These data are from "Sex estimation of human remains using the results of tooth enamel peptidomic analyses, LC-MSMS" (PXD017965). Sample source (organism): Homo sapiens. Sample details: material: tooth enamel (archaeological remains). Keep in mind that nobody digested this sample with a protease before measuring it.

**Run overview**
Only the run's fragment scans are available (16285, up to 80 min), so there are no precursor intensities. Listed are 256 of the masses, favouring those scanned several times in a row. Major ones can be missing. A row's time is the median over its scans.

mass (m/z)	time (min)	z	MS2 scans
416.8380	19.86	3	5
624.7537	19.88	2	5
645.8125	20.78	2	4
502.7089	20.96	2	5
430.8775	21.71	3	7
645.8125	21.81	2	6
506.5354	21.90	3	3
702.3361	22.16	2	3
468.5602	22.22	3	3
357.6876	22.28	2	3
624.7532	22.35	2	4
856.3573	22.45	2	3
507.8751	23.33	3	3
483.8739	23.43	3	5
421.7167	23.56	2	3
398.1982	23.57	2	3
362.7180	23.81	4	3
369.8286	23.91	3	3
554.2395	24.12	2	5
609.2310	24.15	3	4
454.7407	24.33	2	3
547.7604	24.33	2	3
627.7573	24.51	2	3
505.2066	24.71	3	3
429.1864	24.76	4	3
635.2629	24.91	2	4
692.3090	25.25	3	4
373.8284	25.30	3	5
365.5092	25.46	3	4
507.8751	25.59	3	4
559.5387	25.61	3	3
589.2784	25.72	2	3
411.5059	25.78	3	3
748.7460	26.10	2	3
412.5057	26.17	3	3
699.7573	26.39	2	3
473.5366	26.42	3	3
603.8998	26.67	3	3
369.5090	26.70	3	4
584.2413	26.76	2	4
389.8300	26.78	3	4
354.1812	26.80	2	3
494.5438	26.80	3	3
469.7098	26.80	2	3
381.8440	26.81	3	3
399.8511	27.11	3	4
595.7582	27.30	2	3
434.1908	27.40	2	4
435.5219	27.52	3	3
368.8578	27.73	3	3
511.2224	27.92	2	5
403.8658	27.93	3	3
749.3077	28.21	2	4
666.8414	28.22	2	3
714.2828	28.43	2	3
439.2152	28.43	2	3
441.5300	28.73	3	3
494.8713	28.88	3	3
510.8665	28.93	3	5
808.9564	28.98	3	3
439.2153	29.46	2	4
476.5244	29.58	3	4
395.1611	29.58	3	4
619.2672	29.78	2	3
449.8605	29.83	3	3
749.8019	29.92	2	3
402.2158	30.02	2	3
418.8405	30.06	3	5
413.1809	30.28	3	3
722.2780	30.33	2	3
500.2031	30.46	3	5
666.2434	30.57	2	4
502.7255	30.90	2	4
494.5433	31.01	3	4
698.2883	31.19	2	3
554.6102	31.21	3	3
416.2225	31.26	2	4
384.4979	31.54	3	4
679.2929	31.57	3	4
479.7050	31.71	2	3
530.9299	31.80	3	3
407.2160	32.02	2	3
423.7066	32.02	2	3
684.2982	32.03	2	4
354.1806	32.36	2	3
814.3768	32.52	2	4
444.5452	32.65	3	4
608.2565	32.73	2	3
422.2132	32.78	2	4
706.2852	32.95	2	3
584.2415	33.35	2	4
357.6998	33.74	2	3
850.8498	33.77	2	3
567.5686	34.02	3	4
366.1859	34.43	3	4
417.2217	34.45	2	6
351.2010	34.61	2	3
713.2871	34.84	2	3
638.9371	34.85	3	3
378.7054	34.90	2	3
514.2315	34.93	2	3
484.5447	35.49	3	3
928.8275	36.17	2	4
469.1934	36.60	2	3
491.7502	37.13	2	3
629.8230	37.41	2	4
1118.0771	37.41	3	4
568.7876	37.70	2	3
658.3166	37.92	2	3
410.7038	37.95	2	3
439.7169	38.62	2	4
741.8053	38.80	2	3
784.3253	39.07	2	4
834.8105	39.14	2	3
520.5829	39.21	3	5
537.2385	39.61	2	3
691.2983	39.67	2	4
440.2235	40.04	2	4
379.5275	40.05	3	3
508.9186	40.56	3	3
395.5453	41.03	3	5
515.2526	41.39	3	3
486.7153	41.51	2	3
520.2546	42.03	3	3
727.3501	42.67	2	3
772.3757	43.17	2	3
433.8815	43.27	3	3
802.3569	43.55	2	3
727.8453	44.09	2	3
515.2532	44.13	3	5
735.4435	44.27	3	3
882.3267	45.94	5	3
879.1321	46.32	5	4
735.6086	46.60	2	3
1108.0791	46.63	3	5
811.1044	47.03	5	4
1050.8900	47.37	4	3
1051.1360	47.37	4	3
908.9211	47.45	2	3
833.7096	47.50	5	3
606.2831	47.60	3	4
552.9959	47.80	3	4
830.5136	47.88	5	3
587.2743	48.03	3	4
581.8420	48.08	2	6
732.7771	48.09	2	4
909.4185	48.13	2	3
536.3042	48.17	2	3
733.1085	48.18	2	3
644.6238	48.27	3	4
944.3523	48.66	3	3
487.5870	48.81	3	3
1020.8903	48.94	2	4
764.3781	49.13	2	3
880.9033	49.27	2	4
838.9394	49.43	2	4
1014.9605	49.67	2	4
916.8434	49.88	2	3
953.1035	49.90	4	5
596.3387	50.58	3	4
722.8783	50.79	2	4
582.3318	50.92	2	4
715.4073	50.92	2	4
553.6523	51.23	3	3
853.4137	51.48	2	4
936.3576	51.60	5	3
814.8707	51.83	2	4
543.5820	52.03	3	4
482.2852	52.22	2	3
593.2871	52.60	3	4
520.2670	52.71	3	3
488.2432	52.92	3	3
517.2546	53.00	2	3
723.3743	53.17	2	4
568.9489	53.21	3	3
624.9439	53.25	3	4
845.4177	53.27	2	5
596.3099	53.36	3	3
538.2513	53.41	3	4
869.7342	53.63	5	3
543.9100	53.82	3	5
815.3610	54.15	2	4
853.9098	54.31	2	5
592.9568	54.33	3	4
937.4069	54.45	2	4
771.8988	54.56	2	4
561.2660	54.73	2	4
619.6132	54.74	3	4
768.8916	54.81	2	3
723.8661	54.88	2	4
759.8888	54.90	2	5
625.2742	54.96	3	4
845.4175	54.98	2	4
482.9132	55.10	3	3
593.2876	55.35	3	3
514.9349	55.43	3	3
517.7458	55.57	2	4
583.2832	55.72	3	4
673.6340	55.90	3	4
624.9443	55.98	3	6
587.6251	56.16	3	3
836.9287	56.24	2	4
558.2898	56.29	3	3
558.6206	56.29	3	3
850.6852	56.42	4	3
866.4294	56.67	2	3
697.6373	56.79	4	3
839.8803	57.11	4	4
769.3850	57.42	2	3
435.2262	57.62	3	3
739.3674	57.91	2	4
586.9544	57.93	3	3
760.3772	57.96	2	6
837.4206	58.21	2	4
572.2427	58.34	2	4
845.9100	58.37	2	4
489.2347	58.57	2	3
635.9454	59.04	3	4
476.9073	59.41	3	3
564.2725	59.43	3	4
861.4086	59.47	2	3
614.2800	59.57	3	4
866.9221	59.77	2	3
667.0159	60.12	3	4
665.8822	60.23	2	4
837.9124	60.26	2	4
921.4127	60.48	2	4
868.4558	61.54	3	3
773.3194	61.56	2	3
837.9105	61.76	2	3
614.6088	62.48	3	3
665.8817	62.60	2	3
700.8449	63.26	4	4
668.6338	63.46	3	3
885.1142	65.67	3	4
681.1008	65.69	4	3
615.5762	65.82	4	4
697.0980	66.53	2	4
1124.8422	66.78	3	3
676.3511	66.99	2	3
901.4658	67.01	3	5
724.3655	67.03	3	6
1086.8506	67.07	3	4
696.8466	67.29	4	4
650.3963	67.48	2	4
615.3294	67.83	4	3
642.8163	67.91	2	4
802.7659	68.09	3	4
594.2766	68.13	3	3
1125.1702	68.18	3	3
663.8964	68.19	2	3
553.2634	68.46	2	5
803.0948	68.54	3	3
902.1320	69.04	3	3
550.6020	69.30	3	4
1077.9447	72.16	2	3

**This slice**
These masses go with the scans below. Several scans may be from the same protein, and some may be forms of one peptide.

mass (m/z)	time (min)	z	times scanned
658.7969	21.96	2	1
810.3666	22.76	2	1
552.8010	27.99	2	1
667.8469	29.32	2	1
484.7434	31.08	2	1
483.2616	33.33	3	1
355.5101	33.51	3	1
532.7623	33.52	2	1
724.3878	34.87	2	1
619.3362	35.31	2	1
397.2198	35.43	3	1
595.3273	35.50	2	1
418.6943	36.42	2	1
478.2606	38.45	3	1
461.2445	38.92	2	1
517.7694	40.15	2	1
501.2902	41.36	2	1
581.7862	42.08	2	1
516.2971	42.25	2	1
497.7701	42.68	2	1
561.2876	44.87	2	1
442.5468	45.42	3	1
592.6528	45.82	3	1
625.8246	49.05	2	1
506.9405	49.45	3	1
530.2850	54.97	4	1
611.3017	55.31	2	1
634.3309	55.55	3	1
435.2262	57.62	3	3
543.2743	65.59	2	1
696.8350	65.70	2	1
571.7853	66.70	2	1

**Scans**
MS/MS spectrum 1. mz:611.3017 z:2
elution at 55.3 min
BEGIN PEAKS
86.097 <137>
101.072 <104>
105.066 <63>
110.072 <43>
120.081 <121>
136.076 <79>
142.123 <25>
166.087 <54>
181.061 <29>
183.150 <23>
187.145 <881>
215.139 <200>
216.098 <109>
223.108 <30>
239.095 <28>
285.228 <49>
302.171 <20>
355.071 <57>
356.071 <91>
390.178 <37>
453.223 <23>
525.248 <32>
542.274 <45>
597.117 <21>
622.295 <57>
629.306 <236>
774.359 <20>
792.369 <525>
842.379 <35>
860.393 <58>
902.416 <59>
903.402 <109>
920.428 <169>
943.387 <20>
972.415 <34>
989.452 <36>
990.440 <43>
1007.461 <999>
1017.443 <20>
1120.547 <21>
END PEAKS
Sequences that fit: {"TLSQYSRYGF": 0.99}
Assignments:
86.097 imm. L/I
101.072 imm. Q
120.081 imm. F
136.076 imm. Y
166.087 y1
187.145 a2
215.139 b2
216.098 int(SQ)
223.108 y2
302.171 b3
525.248 y4-NH3
542.274 y4
629.306 y5
774.359 y6-H2O
792.369 y6
902.416 y7-H2O
903.402 y7-NH3
920.428 y7
989.452 y8-H2O
990.440 y8-NH3
1007.461 y8
1120.547 y9

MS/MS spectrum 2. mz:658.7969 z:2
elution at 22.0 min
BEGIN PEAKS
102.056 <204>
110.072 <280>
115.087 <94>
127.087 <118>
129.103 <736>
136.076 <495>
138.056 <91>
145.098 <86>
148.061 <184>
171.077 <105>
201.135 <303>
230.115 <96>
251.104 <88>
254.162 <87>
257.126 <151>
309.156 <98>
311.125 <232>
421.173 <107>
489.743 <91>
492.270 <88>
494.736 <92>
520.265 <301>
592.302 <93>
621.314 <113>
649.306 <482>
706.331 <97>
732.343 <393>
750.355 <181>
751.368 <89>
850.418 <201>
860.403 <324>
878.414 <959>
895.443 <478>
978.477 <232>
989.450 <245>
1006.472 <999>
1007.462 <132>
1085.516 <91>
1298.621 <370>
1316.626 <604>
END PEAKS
Sequences that fit: {"PREHETQQYE": 0.99}
Assignments:
102.056 imm. E
110.072 imm. H
136.076 imm. Y
148.061 y1
230.115 int(TQ)
254.162 b2
257.126 int(QQ)
311.125 y2
421.173 y3-H2O
492.270 a4
494.736 b8-H2O++
520.265 b4
621.314 a5
649.306 b5
732.343 b6-H2O
750.355 b6
850.418 a7
860.403 b7-H2O
878.414 b7
978.477 a8
989.450 b8-NH3
1006.472 b8

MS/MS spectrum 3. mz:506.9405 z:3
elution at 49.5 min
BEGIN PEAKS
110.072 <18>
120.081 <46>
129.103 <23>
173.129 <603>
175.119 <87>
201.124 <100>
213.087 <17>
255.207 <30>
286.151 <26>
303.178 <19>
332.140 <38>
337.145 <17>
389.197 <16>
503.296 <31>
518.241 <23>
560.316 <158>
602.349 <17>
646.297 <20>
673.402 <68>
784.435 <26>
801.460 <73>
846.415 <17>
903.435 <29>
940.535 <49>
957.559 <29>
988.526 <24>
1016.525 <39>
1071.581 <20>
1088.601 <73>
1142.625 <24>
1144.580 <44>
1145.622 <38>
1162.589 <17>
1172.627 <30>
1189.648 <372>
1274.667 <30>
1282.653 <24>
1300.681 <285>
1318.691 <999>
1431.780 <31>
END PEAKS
Sequences that fit: {"SLETMRQLGSLQR": 0.99}
Assignments:
173.129 a2
175.119 y1
201.124 b2
286.151 y2-NH3
303.178 y2
389.197 int(TMR)
503.296 y4
518.241 int(ETMR)
560.316 y5
673.402 y6
784.435 y7-NH3
801.460 y7
846.415 b7
940.535 y8-NH3
957.559 y8
988.526 a9
1016.525 b9
1071.581 y9-NH3
1088.601 y9
1172.627 y10-NH3
1189.648 y10
1300.681 y11-H2O
1318.691 y11
1431.780 y12

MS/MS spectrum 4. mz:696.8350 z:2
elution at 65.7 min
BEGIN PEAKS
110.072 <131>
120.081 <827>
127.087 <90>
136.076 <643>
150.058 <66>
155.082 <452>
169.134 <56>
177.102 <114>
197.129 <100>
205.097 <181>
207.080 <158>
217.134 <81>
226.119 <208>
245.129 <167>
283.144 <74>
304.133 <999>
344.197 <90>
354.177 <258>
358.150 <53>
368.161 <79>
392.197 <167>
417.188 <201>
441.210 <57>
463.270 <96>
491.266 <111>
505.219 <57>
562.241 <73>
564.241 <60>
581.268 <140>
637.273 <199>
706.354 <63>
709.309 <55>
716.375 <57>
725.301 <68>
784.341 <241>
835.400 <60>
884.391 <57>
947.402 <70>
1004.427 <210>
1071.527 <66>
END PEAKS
Sequences that fit: {"VPFFPQQSGTPGM": 0.99}
Assignments:
120.081 imm. F
150.058 y1
169.134 a2
197.129 b2
207.080 y2
304.133 y3
344.197 b3
354.177 int(PQQ)
392.197 int(PFF)
441.210 int(PQQS)
463.270 a4
491.266 b4
716.375 b6
884.391 y9-H2O
1071.527 b10-H2O

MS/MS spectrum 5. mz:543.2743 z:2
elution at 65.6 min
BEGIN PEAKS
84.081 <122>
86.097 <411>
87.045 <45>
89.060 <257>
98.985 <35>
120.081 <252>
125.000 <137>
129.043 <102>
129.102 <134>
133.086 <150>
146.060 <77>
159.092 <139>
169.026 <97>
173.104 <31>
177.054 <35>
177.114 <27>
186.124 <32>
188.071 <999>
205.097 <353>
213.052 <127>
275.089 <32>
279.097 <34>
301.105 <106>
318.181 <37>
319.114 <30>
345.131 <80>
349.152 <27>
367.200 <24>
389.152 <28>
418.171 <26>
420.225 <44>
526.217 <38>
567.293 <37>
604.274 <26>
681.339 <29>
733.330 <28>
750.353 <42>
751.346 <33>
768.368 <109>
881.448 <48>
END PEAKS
Sequences that fit: {"FGKSFNSLW": 0.99}
Assignments:
84.081 imm. K-NH3
86.097 imm. L/I
120.081 imm. F
159.092 imm. W
205.097 b2
318.181 y2
349.152 int(SFN)
420.225 b4
567.293 b5
681.339 b6
750.353 b7-H2O
751.346 b7-NH3
768.368 b7
881.448 b8

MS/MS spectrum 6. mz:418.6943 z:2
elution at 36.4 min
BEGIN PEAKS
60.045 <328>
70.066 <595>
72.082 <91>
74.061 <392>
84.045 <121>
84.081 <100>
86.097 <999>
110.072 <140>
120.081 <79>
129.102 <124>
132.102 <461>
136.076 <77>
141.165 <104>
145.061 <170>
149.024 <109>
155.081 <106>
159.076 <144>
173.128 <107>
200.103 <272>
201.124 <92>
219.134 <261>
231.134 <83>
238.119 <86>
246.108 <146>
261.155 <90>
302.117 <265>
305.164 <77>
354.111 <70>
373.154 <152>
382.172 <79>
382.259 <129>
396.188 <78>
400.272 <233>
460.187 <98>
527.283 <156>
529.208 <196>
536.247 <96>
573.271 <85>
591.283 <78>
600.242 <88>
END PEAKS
Sequences that fit: {"SGTPGM(+15.99)ASL": 0.99}
Assignments:
60.045 a1
70.066 imm. P
74.061 imm. T
86.097 imm. L/I
132.102 y1
145.061 b2
155.081 int(PG)
159.076 int(GT)
201.124 y2-H2O
219.134 y2
246.108 b3
302.117 int(PGM(+15.99))
373.154 int(PGM(+15.99)A)
382.172 b5-H2O
460.187 int(PGM(+15.99)AS)
527.283 y6-CH4SO
529.208 b6-H2O
573.271 y6-H2O
591.283 y6
600.242 b7-H2O

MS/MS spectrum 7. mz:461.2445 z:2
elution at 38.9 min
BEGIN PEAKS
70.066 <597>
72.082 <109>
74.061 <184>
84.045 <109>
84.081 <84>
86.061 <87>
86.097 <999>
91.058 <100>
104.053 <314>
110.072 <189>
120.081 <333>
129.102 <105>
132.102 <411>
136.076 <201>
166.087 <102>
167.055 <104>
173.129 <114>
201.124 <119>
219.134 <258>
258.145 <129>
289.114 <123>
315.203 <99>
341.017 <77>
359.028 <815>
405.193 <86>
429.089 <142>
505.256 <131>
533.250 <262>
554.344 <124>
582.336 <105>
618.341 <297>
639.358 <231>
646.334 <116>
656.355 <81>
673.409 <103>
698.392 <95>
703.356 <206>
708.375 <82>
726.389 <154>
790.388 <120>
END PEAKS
Sequences that fit: {"TM(+15.99)RQLGSL": 0.99}
Assignments:
74.061 a1
84.045 imm. Q-NH3
86.097 imm. L/I
104.053 imm. M
132.102 y1
201.124 y2-H2O
219.134 y2
258.145 y3-H2O
405.193 b3
505.256 a4
533.250 b4
582.336 b5-CH4SO
618.341 a5
639.358 b6-CH4SO
646.334 b5
703.356 b6
726.389 b7-CH4SO
790.388 b7

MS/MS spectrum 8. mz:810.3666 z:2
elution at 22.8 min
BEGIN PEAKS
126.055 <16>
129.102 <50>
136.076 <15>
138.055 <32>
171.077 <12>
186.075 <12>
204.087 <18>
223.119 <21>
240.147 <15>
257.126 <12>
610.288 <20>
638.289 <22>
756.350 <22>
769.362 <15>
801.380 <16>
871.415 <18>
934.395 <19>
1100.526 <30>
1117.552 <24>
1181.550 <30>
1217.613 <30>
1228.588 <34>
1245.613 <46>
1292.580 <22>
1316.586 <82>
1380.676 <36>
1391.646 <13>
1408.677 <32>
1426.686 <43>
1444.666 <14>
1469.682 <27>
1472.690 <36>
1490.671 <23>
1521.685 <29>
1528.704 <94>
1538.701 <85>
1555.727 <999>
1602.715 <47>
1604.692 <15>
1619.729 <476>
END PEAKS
Sequences that fit: {"M(+15.99)RPREHETQQYE": 0.90}
Assignments:
136.076 imm. Y
240.147 b2-CH4SO
934.395 y7
1117.552 b9-CH4SO
1181.550 b9
1245.613 b10-CH4SO
1292.580 b10-NH3
1316.586 y10
1408.677 b11-CH4SO
1444.666 a11
1472.690 b11
1619.729 p

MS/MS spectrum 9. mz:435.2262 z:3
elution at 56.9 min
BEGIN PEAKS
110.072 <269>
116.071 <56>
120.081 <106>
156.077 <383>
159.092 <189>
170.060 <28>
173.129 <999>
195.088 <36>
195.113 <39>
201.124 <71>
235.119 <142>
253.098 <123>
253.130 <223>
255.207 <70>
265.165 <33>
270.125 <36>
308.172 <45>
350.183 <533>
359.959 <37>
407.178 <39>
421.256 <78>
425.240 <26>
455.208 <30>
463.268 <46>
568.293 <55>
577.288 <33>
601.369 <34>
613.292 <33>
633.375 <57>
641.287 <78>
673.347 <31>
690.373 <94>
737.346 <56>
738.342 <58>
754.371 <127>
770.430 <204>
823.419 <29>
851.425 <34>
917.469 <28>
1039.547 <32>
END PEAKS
Sequences that fit: {"SLWM(+15.99)HGLLPPH": 0.99}
Assignments:
110.072 imm. H
156.077 y1
159.092 imm. W
173.129 a2
195.088 int(HG)
195.113 int(PP)
201.124 b2
235.119 y2-H2O
253.130 y2
308.172 int(HGL)
350.183 y3
421.256 int(HGLL)
455.208 int(M(+15.99)HGL)
463.268 y4
633.375 y6
770.430 y7
917.469 y8
1039.547 y9-CH4SO

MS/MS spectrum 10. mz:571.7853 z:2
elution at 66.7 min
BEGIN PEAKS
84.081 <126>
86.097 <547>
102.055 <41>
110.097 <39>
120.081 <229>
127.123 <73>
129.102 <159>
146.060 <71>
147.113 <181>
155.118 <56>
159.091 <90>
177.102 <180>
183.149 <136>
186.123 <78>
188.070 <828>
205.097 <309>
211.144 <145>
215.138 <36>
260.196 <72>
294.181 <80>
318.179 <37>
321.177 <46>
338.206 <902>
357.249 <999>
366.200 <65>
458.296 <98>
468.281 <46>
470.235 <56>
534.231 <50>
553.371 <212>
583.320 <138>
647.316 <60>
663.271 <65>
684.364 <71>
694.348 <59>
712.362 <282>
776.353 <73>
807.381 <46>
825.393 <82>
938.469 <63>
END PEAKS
Relative to scan 5, this peptide measures about 57.02 Da heavier. The peaks in common include scan 5's y2. Shifted by that mass: that scan's b7 to 825.393 (b8 here), b8 to 938.469 (b9 here).
Sequences that fit: {"GFGKSFNSLW": 0.90}
Assignments:
84.081 imm. K-NH3
86.097 imm. L/I
120.081 imm. F
159.091 imm. W
177.102 a2
205.097 b2
318.179 y2
807.381 b8-H2O
825.393 b8
938.469 b9

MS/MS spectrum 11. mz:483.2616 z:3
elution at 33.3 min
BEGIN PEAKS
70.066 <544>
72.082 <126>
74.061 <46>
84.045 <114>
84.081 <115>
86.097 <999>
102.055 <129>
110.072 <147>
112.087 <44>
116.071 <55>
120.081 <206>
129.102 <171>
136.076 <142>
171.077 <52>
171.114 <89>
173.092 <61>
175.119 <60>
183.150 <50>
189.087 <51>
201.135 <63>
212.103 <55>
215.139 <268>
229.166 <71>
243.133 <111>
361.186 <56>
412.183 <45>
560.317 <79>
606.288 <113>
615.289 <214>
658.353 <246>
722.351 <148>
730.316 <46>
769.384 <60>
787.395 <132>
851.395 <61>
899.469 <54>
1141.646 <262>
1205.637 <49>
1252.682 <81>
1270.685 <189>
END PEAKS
Sequences that fit: {"LETM(+15.99)RQLGSLQR": 0.90}
Assignments:
74.061 imm. T
84.045 imm. E-H2O
86.097 imm. L/I
102.055 imm. E
112.087 imm. R-NH3
175.119 y1
215.139 a2
243.133 b2
560.317 y5
1141.646 y10-CH4SO
1205.637 y10
1270.685 y11-CH4SO

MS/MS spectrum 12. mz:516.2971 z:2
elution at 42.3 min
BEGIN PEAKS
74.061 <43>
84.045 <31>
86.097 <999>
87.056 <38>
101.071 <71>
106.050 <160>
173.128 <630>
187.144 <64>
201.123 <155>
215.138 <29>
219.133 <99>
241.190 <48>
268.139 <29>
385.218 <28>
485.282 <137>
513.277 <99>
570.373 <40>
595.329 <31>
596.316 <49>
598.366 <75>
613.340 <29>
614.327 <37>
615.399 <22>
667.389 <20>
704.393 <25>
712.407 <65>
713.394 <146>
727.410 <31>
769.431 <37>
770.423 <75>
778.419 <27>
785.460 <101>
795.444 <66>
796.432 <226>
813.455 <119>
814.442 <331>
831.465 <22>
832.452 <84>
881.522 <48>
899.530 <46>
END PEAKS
Sequences that fit: {"SLQRLNTLS": 0.99}
Assignments:
74.061 imm. T
84.045 imm. Q-NH3
86.097 imm. L/I
87.056 imm. N
101.071 imm. Q
106.050 y1
173.128 a2
187.144 int(TL-CO)
201.123 b2
215.138 int(TL)
219.133 y2
485.282 b4
570.373 a5
598.366 b5
712.407 b6
785.460 a7
795.444 b7-H2O
796.432 b7-NH3
813.455 b7
814.442 y7-NH3
831.465 y7

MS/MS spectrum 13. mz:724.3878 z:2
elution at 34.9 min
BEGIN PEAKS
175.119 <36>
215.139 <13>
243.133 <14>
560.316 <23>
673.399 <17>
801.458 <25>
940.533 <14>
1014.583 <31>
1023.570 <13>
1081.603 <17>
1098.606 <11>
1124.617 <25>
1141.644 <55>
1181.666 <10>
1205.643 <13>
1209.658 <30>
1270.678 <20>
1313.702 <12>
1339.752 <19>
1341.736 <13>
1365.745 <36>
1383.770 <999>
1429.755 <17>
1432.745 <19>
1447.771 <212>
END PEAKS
Same neutral mass as scan 11, in a different charge state, but 2 min later. Recurring here: that scan's b2, y1, y5 and y10.
Sequences that fit: {"LETM(+15.99)RQLGSLQR": 0.90}
Assignments:
175.119 y1
215.139 a2
243.133 b2
560.316 y5
673.399 y6
801.458 y7
940.533 y8-NH3
1081.603 b10-CH4SO
1141.644 y10-CH4SO
1205.643 y10
1209.658 b11-CH4SO
1447.771 p

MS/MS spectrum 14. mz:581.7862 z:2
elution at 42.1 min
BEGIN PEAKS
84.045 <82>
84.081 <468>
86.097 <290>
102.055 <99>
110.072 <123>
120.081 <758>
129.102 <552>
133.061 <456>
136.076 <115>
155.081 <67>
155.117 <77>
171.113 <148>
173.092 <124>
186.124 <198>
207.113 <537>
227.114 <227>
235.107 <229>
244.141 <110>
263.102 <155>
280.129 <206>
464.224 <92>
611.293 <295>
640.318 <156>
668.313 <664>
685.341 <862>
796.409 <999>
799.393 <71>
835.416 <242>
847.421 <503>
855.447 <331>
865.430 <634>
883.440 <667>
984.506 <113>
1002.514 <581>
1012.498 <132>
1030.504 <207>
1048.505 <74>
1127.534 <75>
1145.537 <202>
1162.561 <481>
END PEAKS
Sequences that fit: {"SRYGFGKSFN": 0.99}
Assignments:
84.081 imm. K-NH3
120.081 imm. F
133.061 y1
136.076 imm. Y
186.124 int(GK)
207.113 int(SF-CO)
227.114 b2-NH3
235.107 int(SF)
244.141 b2
263.102 y2-NH3
280.129 y2
464.224 b4
611.293 b5
640.318 a6
668.313 b6
796.409 b7
855.447 a8
865.430 b8-H2O
883.440 b8
1002.514 a9
1012.498 b9-H2O
1030.504 b9
1162.561 p

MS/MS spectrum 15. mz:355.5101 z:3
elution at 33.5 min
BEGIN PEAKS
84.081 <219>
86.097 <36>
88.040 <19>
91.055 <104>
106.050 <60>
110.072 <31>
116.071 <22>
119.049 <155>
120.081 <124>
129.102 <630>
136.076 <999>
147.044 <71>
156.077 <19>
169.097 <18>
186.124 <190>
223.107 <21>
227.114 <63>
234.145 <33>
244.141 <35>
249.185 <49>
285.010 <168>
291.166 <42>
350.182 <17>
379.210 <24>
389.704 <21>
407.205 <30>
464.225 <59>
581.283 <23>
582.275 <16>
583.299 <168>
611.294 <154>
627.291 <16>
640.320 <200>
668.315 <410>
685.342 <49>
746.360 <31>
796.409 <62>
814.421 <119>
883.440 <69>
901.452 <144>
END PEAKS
Sequences that fit: {"YSRYGFGKS": 0.99}
Assignments:
84.081 imm. K-NH3
88.040 y1-H2O
106.050 y1
120.081 imm. F
136.076 imm. Y
186.124 int(GK)
223.107 a2
234.145 y2
244.141 int(SR)
291.166 y3
379.210 a3
407.205 b3
464.225 int(SRYG)
627.291 b5
796.409 y7-H2O
814.421 y7
883.440 y8-H2O
901.452 y8

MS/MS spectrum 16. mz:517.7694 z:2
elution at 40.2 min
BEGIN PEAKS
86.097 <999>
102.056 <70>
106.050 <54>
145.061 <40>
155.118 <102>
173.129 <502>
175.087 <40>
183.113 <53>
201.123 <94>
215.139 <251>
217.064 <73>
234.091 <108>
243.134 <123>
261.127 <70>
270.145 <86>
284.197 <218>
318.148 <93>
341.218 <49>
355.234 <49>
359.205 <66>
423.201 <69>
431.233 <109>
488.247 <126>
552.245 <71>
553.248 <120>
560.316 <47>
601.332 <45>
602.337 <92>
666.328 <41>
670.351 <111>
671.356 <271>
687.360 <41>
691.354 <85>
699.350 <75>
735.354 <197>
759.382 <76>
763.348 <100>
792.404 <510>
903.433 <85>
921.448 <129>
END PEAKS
Sequences that fit: {"LETMRQLGS": 0.99}
Assignments:
86.097 imm. L/I
102.056 imm. E
106.050 y1
145.061 y2-H2O
215.139 a2
243.134 b2
560.316 y5
691.354 y6
759.382 b6
792.404 y7
903.433 y8-H2O
921.448 y8

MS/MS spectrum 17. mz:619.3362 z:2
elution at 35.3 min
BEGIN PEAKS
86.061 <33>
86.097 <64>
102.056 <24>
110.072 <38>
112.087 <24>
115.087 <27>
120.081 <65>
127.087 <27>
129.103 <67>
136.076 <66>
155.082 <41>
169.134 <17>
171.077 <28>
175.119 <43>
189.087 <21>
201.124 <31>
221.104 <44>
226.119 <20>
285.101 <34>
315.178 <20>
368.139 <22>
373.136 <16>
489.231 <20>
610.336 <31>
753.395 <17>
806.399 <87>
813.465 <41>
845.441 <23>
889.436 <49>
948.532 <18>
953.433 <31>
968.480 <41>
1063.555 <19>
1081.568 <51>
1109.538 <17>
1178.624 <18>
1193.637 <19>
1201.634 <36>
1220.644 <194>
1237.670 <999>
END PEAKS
Sequences that fit: {"RLNTLSQYSR": 0.90}
Assignments:
86.097 imm. L/I
112.087 imm. R-NH3
136.076 imm. Y
175.119 y1
610.336 p-H2O++
753.395 y6
813.465 b7
968.480 y8
1063.555 b9
1081.568 y9
1237.670 p

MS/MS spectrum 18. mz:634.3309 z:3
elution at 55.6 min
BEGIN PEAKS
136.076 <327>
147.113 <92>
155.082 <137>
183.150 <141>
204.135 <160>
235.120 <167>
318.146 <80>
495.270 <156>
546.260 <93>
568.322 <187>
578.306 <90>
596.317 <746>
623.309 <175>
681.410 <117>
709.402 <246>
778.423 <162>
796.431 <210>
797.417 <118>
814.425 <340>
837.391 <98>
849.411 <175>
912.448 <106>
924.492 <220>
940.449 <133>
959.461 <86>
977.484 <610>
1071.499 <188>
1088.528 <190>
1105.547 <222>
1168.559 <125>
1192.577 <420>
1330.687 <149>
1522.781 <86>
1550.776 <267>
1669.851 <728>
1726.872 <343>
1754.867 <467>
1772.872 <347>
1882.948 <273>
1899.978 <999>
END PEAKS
Sequences that fit: {"(-17.03)-QRLNTLSQYSRYGFGK": 0.90}
Assignments:
136.076 imm. Y
147.113 y1
204.135 y2
495.270 b4
568.322 a5
578.306 b5-H2O
596.317 b5
681.410 a6
709.402 b6
778.423 b7-H2O
796.431 b7
814.425 y7
924.492 b8
977.484 y8
1088.528 y9-NH3
1105.547 y9
1192.577 y10
1330.687 b11
1522.781 a13
1550.776 b13
1726.872 a15
1754.867 b15

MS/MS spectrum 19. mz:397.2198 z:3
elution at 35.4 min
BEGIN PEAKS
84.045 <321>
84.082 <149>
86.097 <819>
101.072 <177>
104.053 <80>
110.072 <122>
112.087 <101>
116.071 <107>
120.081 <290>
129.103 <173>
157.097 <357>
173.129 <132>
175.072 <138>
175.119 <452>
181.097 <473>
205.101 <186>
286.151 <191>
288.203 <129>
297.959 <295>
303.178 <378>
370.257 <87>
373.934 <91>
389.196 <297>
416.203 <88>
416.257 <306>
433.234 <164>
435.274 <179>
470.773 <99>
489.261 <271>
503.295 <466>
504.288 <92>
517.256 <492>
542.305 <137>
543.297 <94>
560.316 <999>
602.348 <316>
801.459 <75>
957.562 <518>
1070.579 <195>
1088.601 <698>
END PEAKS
Relative to scan 3, this peptide measures about 329.16 Da lighter. Recurring here: that scan's y1, y2, y4, y5, y7, y8 and y9. Moved by the same mass: scan 3's b7 to 517.256 (b4 here).
Sequences that fit: {"TMRQLGSLQR": 0.99}
Assignments:
84.045 imm. Q-NH3
86.097 imm. L/I
101.072 imm. Q
104.053 imm. M
112.087 imm. R-NH3
175.119 y1
205.101 a2
286.151 y2-NH3
303.178 y2
389.196 b3
470.773 y8-NH3++
489.261 a4
503.295 y4
517.256 b4
542.305 y5-H2O
560.316 y5
801.459 y7
957.562 y8
1088.601 y9

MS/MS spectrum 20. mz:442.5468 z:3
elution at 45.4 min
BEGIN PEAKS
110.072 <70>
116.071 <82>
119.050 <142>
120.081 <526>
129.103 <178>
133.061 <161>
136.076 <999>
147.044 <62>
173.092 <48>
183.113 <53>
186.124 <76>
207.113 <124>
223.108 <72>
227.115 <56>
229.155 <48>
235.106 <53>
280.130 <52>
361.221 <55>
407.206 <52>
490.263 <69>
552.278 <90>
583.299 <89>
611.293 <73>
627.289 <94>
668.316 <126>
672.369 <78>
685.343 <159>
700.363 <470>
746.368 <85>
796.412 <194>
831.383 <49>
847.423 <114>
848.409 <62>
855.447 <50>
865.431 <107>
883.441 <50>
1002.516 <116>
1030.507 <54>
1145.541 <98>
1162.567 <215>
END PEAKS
Compared with scan 14, this peptide measures about 163.06 Da heavier. The peaks in common include scan 14's y1 and y2. Shifted by that mass: that scan's b2 to 407.206 (b3 here), b4 to 627.289 (b5 here), b6 to 831.383 (b7 here).
Sequences that fit: {"YSRYGFGKSFN": 0.99}
Assignments:
120.081 imm. F
133.061 y1
136.076 imm. Y
186.124 int(GK)
207.113 int(SF-CO)
223.108 a2
235.106 int(SF)
280.130 y2
407.206 b3
552.278 y5
627.289 b5
831.383 b7
1145.541 y10-NH3
1162.567 y10

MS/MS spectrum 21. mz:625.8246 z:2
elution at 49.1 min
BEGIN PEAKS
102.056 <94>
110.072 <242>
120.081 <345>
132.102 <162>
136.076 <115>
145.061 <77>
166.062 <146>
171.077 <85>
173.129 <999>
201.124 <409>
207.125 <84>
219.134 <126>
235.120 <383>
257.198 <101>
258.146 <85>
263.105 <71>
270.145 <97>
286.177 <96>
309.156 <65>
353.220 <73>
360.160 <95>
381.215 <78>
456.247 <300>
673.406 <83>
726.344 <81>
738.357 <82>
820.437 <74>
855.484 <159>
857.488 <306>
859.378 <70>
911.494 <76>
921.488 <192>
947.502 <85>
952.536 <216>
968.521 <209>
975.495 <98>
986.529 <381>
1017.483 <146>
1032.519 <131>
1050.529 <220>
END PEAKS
Compared with scan 7, the neutral mass is about 329.16 Da heavier. The peaks in common include that scan's y1 and y2. Moved by the same mass: scan 7's b5 to 975.495 (b8 here), b6 to 1032.519 (b9 here).
Sequences that fit: {"SLETM(+15.99)RQLGSL": 0.99}
Assignments:
102.056 imm. E
132.102 y1
173.129 a2
201.124 b2
219.134 y2
258.146 y3-H2O
673.406 y6
820.437 y7
857.488 y8-CH4SO
911.494 b8-CH4SO
921.488 y8
947.502 a8
968.521 b9-CH4SO
975.495 b8
986.529 y9-CH4SO
1032.519 b9
1050.529 y9

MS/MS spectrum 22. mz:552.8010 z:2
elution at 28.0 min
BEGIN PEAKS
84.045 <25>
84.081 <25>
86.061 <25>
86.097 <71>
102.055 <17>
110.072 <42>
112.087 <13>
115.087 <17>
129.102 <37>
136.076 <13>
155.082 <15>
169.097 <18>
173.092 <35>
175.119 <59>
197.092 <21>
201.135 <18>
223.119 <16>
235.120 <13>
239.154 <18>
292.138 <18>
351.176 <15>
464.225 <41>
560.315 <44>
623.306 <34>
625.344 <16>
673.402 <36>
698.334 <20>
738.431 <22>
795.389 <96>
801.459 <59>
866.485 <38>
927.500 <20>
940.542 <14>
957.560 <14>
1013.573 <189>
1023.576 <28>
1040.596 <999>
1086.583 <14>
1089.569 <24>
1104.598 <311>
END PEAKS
Against scan 13, the neutral mass is about 343.17 Da lighter. Shared peaks include scan 13's y1, y5, y6 and y7.
Sequences that fit: {"M(+15.99)RQLGSLQR": 0.90}
Assignments:
84.045 imm. Q-NH3
86.097 imm. L/I
112.087 imm. R-NH3
175.119 y1
560.315 y5
625.344 b6-CH4SO
673.402 y6
738.431 b7-CH4SO
801.459 y7
866.485 b8-CH4SO
940.542 y8-NH3
957.560 y8
1104.598 p

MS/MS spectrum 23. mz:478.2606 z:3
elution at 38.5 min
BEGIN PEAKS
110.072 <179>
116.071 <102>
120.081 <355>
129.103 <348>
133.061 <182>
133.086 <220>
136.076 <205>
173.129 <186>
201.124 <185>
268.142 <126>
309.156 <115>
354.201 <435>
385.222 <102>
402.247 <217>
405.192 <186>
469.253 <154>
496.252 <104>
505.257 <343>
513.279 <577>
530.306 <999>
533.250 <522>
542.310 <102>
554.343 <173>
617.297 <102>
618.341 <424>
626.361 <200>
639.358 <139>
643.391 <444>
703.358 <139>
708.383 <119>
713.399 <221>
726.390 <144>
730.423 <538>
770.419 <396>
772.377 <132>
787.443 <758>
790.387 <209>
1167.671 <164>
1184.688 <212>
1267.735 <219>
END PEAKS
Relative to scan 7, the neutral mass is about 511.29 Da heavier. The peaks in common include scan 7's b3, b4, b6 and b7. Shifted by that mass: scan 7's y1 to 643.391 (y5 here), y2 to 730.423 (y6 here).
Sequences that fit: {"TM(+15.99)RQLGSLQRLN": 0.99}
Assignments:
133.061 y1
173.129 int(SL-CO)
201.124 int(SL)
385.222 y3-NH3
402.247 y3
405.192 b3
469.253 b4-CH4SO
505.257 a4
513.279 y4-NH3
530.306 y4
533.250 b4
626.361 y5-NH3
639.358 b6-CH4SO
643.391 y5
703.358 b6
713.399 y6-NH3
726.390 b7-CH4SO
730.423 y6
770.419 y7-NH3
772.377 b7-H2O
787.443 y7
790.387 b7
1167.671 y10-NH3
1184.688 y10

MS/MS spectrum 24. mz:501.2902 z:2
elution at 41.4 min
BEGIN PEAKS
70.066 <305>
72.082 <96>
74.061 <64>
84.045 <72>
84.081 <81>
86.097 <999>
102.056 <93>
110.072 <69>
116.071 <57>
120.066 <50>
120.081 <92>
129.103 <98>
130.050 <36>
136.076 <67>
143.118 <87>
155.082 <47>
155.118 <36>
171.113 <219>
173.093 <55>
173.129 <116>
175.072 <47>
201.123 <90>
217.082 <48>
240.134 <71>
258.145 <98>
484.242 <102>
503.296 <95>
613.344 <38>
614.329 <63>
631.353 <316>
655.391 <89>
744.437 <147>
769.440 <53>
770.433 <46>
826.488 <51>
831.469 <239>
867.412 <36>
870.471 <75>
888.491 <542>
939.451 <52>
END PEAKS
Sequences that fit: {"LGSLQRLNT": 0.99}
Assignments:
74.061 imm. T
84.045 imm. Q-NH3
86.097 imm. L/I
102.056 y1-H2O
120.066 y1
143.118 a2
171.113 b2
173.129 int(SL-CO)
201.123 int(SL)
217.082 y2-NH3
240.134 b3-H2O
258.145 b3
503.296 y4
613.344 y5-H2O
614.329 y5-NH3
631.353 y5
655.391 b6
744.437 y6
831.469 y7
888.491 y8

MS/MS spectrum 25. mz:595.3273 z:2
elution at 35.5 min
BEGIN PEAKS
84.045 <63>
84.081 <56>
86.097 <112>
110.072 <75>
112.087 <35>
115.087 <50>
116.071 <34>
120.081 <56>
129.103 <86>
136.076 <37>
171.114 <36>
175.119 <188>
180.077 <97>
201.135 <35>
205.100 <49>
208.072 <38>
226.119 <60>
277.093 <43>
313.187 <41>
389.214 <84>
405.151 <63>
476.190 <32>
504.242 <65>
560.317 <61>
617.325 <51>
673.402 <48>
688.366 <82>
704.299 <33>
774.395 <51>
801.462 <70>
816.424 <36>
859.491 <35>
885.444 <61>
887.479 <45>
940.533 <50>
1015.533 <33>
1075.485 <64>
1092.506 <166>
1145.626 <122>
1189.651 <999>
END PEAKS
Same neutral mass as scan 19, in a different charge state and at about the same time. Shared peaks include scan 19's y1, y5 and y7.
Sequences that fit: {"TMRQLGSLQR": 0.99}
Assignments:
84.045 imm. Q-NH3
86.097 imm. L/I
112.087 imm. R-NH3
175.119 y1
205.100 a2
560.317 y5
673.402 y6
774.395 b7
801.462 y7
887.479 b8
940.533 y8-NH3
1015.533 b9
1189.651 p

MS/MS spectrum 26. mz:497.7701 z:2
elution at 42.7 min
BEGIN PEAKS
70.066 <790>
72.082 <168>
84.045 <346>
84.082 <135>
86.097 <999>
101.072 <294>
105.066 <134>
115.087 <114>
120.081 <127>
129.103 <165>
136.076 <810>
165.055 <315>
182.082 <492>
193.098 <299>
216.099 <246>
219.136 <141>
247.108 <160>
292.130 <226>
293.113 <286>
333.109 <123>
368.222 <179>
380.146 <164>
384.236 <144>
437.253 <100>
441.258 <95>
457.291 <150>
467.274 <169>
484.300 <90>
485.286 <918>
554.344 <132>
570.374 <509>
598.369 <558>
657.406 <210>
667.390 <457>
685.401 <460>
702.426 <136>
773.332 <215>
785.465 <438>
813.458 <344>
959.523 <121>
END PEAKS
Sequences that fit: {"RLNTLSQY": 0.99}
Assignments:
84.045 imm. Q-NH3
86.097 imm. L/I
101.072 imm. Q
136.076 imm. Y
182.082 y1
216.099 int(NT)
292.130 y2-H2O
293.113 y2-NH3
380.146 y3-NH3
384.236 b3
457.291 a4
467.274 b4-H2O
485.286 b4
570.374 a5
598.369 b5
657.406 a6
667.390 b6-H2O
685.401 b6
785.465 a7
813.458 b7

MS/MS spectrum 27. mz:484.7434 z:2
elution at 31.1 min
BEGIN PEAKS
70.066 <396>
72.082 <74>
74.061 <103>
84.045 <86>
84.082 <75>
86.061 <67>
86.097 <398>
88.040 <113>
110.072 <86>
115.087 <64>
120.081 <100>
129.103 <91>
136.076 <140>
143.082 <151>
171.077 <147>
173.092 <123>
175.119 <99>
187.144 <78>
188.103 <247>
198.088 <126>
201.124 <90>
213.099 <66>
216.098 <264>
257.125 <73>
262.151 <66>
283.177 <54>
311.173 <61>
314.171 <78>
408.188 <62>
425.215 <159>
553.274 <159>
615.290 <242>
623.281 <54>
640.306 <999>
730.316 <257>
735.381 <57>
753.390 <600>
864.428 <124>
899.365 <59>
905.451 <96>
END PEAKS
Sequences that fit: {"NTLSQYSR": 0.99}
Assignments:
74.061 imm. T
84.045 imm. Q-NH3
86.097 imm. L/I
136.076 imm. Y
175.119 y1
188.103 a2
198.088 b2-H2O
201.124 int(LS)
216.098 b2
262.151 y2
311.173 b3-H2O
408.188 y3-NH3
425.215 y3
553.274 y4
623.281 y5-NH3
640.306 y5
735.381 y6-H2O
753.390 y6

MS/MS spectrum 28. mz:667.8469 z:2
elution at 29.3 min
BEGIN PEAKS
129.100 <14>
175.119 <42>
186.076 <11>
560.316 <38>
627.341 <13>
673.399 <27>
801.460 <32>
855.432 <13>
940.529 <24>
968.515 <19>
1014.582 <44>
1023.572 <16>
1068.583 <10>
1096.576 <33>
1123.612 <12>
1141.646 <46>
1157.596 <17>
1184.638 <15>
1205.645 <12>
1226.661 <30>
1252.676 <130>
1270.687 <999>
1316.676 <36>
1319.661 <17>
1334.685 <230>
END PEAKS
Relative to scan 13, this peptide measures about 113.08 Da lighter. Shared peaks include that scan's y1, y5, y6, y7 and y10.
Sequences that fit: {"ETM(+15.99)RQLGSLQR": 0.90}
Assignments:
175.119 y1
560.316 y5
673.399 y6
801.460 y7
855.432 b8-CH4SO
940.529 y8-NH3
968.515 b9-CH4SO
1096.576 b10-CH4SO
1141.646 y10-CH4SO
1205.645 y10
1334.685 p

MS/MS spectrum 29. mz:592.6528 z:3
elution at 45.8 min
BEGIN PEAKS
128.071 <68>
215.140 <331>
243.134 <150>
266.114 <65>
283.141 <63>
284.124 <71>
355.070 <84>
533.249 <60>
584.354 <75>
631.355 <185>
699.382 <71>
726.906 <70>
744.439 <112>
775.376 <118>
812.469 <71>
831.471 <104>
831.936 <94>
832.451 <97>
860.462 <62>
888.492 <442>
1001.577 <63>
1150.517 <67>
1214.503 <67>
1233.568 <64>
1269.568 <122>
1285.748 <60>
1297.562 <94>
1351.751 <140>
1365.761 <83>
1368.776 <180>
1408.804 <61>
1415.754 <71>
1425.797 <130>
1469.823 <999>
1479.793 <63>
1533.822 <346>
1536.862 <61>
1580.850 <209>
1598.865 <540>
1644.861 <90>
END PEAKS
Relative to scan 11, this peptide measures about 328.17 Da heavier. Recurring here: that scan's b2. Moved by the same mass: that scan's y5 to 888.492 (y8 here), y10 to 1533.822 (y13 here).
Sequences that fit: {"LETM(+15.99)RQLGSLQRLNT": 0.99}
Assignments:
215.140 a2
243.134 b2
533.249 int(TM(+15.99)RQ)
631.355 y5
744.439 y6
775.376 b6
831.471 y7
831.936 y14++
888.492 y8
1001.577 y9
1285.748 y11
1365.761 b12-CH4SO
1368.776 y12-CH4SO
1415.754 y12-NH3
1469.823 y13-CH4SO
1533.822 y13
1598.865 y14-CH4SO
1644.861 y14-H2O

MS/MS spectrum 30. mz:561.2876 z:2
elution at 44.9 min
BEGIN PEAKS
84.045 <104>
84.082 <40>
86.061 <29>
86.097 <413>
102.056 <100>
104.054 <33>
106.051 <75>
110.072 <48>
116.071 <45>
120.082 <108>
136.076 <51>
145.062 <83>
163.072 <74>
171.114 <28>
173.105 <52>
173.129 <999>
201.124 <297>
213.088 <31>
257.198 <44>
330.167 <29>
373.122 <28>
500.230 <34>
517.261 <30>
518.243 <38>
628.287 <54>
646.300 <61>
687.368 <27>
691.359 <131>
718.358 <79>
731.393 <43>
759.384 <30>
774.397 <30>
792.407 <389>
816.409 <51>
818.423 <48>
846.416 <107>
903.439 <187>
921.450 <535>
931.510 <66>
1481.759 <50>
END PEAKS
Against scan 16, this peptide measures about 87.04 Da heavier. Shared peaks include that scan's y1, y6, y7 and y8. Moved by the same mass: scan 16's b2 to 330.167 (b3 here), b6 to 846.416 (b7 here).
Sequences that fit: {"SLETMRQLGS": 0.99}
Assignments:
84.045 imm. E-H2O
86.097 imm. L/I
102.056 imm. E
104.054 imm. M
106.051 y1
145.062 y2-H2O
163.072 y2
171.114 int(LG)
173.129 a2
201.124 b2
330.167 b3
517.261 int(TMRQ)
518.243 int(ETMR)
691.359 y6
718.358 b6
774.397 y7-H2O
792.407 y7
818.423 a7
846.416 b7
903.439 y8-H2O
921.450 y8

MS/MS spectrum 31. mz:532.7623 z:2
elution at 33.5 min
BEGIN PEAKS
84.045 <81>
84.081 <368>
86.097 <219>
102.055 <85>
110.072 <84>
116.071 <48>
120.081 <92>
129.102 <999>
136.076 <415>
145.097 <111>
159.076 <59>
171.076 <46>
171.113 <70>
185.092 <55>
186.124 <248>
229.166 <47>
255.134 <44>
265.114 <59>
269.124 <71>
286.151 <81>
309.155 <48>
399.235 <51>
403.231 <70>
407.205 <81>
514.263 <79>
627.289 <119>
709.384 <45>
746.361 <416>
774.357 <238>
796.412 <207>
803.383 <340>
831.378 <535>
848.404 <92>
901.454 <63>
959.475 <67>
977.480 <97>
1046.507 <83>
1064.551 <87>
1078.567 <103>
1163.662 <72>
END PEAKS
The same neutral mass as scan 15, in a different charge state and at about the same time. The peaks in common include scan 15's b3, b5 and y8.
Sequences that fit: {"YSRYGFGKS": 0.99}
Assignments:
84.081 imm. K-NH3
120.081 imm. F
136.076 imm. Y
407.205 b3
627.289 b5
746.361 a6
774.357 b6
796.412 y7-H2O
803.383 a7
831.378 b7
901.454 y8
959.475 b8

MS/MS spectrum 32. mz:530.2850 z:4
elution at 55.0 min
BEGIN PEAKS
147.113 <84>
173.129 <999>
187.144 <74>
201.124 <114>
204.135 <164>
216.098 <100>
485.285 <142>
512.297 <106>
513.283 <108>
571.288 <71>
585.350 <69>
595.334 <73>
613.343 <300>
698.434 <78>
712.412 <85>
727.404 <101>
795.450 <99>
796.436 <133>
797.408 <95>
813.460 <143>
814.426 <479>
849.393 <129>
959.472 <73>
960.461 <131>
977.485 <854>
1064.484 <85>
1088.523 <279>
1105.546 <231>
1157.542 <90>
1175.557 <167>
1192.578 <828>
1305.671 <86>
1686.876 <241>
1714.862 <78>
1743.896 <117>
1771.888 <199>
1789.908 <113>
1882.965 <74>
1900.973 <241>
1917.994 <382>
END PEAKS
Relative to scan 12, the neutral mass is about 1086.53 Da heavier. The peaks in common include that scan's b2, b4, b6 and b7. Shifted by that mass: that scan's y1 to 1192.578 (y10 here), y2 to 1305.671 (y11 here), y7 to 1917.994 (y16 here).
Sequences that fit: {"SLQRLNTLSQYSRYGFGK": 0.99}
Assignments:
147.113 y1
173.129 a2
201.124 b2
204.135 y2
216.098 int(NT)
485.285 b4
512.297 int(QRLN)
571.288 y5
712.412 b6
795.450 b7-H2O
796.436 b7-NH3
813.460 b7
814.426 y7
959.472 y8-H2O
960.461 y8-NH3
977.485 y8
1088.523 y9-NH3
1105.546 y9
1175.557 y10-NH3
1192.578 y10
1305.671 y11
1900.973 y16-NH3
1917.994 y16

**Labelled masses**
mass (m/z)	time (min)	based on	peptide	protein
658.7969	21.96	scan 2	PREHETQQYE	AMBN
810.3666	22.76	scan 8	M(+15.99)RPREHETQQYE	AMBN
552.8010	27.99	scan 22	M(+15.99)RQLGSLQR	AMBN
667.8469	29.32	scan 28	ETM(+15.99)RQLGSLQR	AMBN
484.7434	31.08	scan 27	NTLSQYSR	AMBN
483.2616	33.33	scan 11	LETM(+15.99)RQLGSLQR	AMBN
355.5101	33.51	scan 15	YSRYGFGKS	AMBN
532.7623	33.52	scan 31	YSRYGFGKS	AMBN
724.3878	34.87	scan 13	LETM(+15.99)RQLGSLQR	AMBN
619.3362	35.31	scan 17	RLNTLSQYSR	AMBN
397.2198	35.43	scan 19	TMRQLGSLQR	AMBN
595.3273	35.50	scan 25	TMRQLGSLQR	AMBN
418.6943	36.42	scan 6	SGTPGM(+15.99)ASL	AMBN
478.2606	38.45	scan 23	TM(+15.99)RQLGSLQRLN	AMBN
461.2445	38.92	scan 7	TM(+15.99)RQLGSL	AMBN
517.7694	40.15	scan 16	LETMRQLGS	AMBN
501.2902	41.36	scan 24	LGSLQRLNT	AMBN
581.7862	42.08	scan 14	SRYGFGKSFN	AMBN
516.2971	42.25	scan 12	SLQRLNTLS	AMBN
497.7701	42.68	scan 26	RLNTLSQY	AMBN
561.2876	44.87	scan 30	SLETMRQLGS	AMBN
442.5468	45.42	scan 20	YSRYGFGKSFN	AMBN
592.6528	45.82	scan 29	LETM(+15.99)RQLGSLQRLNT	AMBN
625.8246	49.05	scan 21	SLETM(+15.99)RQLGSL	AMBN
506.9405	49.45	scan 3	SLETMRQLGSLQR	AMBN
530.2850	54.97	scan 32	SLQRLNTLSQYSRYGFGK	AMBN
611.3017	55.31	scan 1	TLSQYSRYGF	AMBN
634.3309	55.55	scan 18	(-17.03)-QRLNTLSQYSRYGFGK	AMBN
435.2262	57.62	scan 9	SLWM(+15.99)HGLLPPH	AMBN
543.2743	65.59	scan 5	FGKSFNSLW	AMBN
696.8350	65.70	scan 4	VPFFPQQSGTPGM	AMBN
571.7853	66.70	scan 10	GFGKSFNSLW	AMBN

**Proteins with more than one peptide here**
- Scans 1, 2, 3, 4, 5, 6, 7, 8, 9, 10, 11, 12, 13, 14, 15, 16, 17, 18, 19, 20, 21, 22, 23, 24, 25, 26, 27, 28, 29, 30, 31 and 32: 29 peptides of Ameloblastin (AMBN, Q9NP70). These scans cover residues 27-83 and 89-100 of its 447 residues.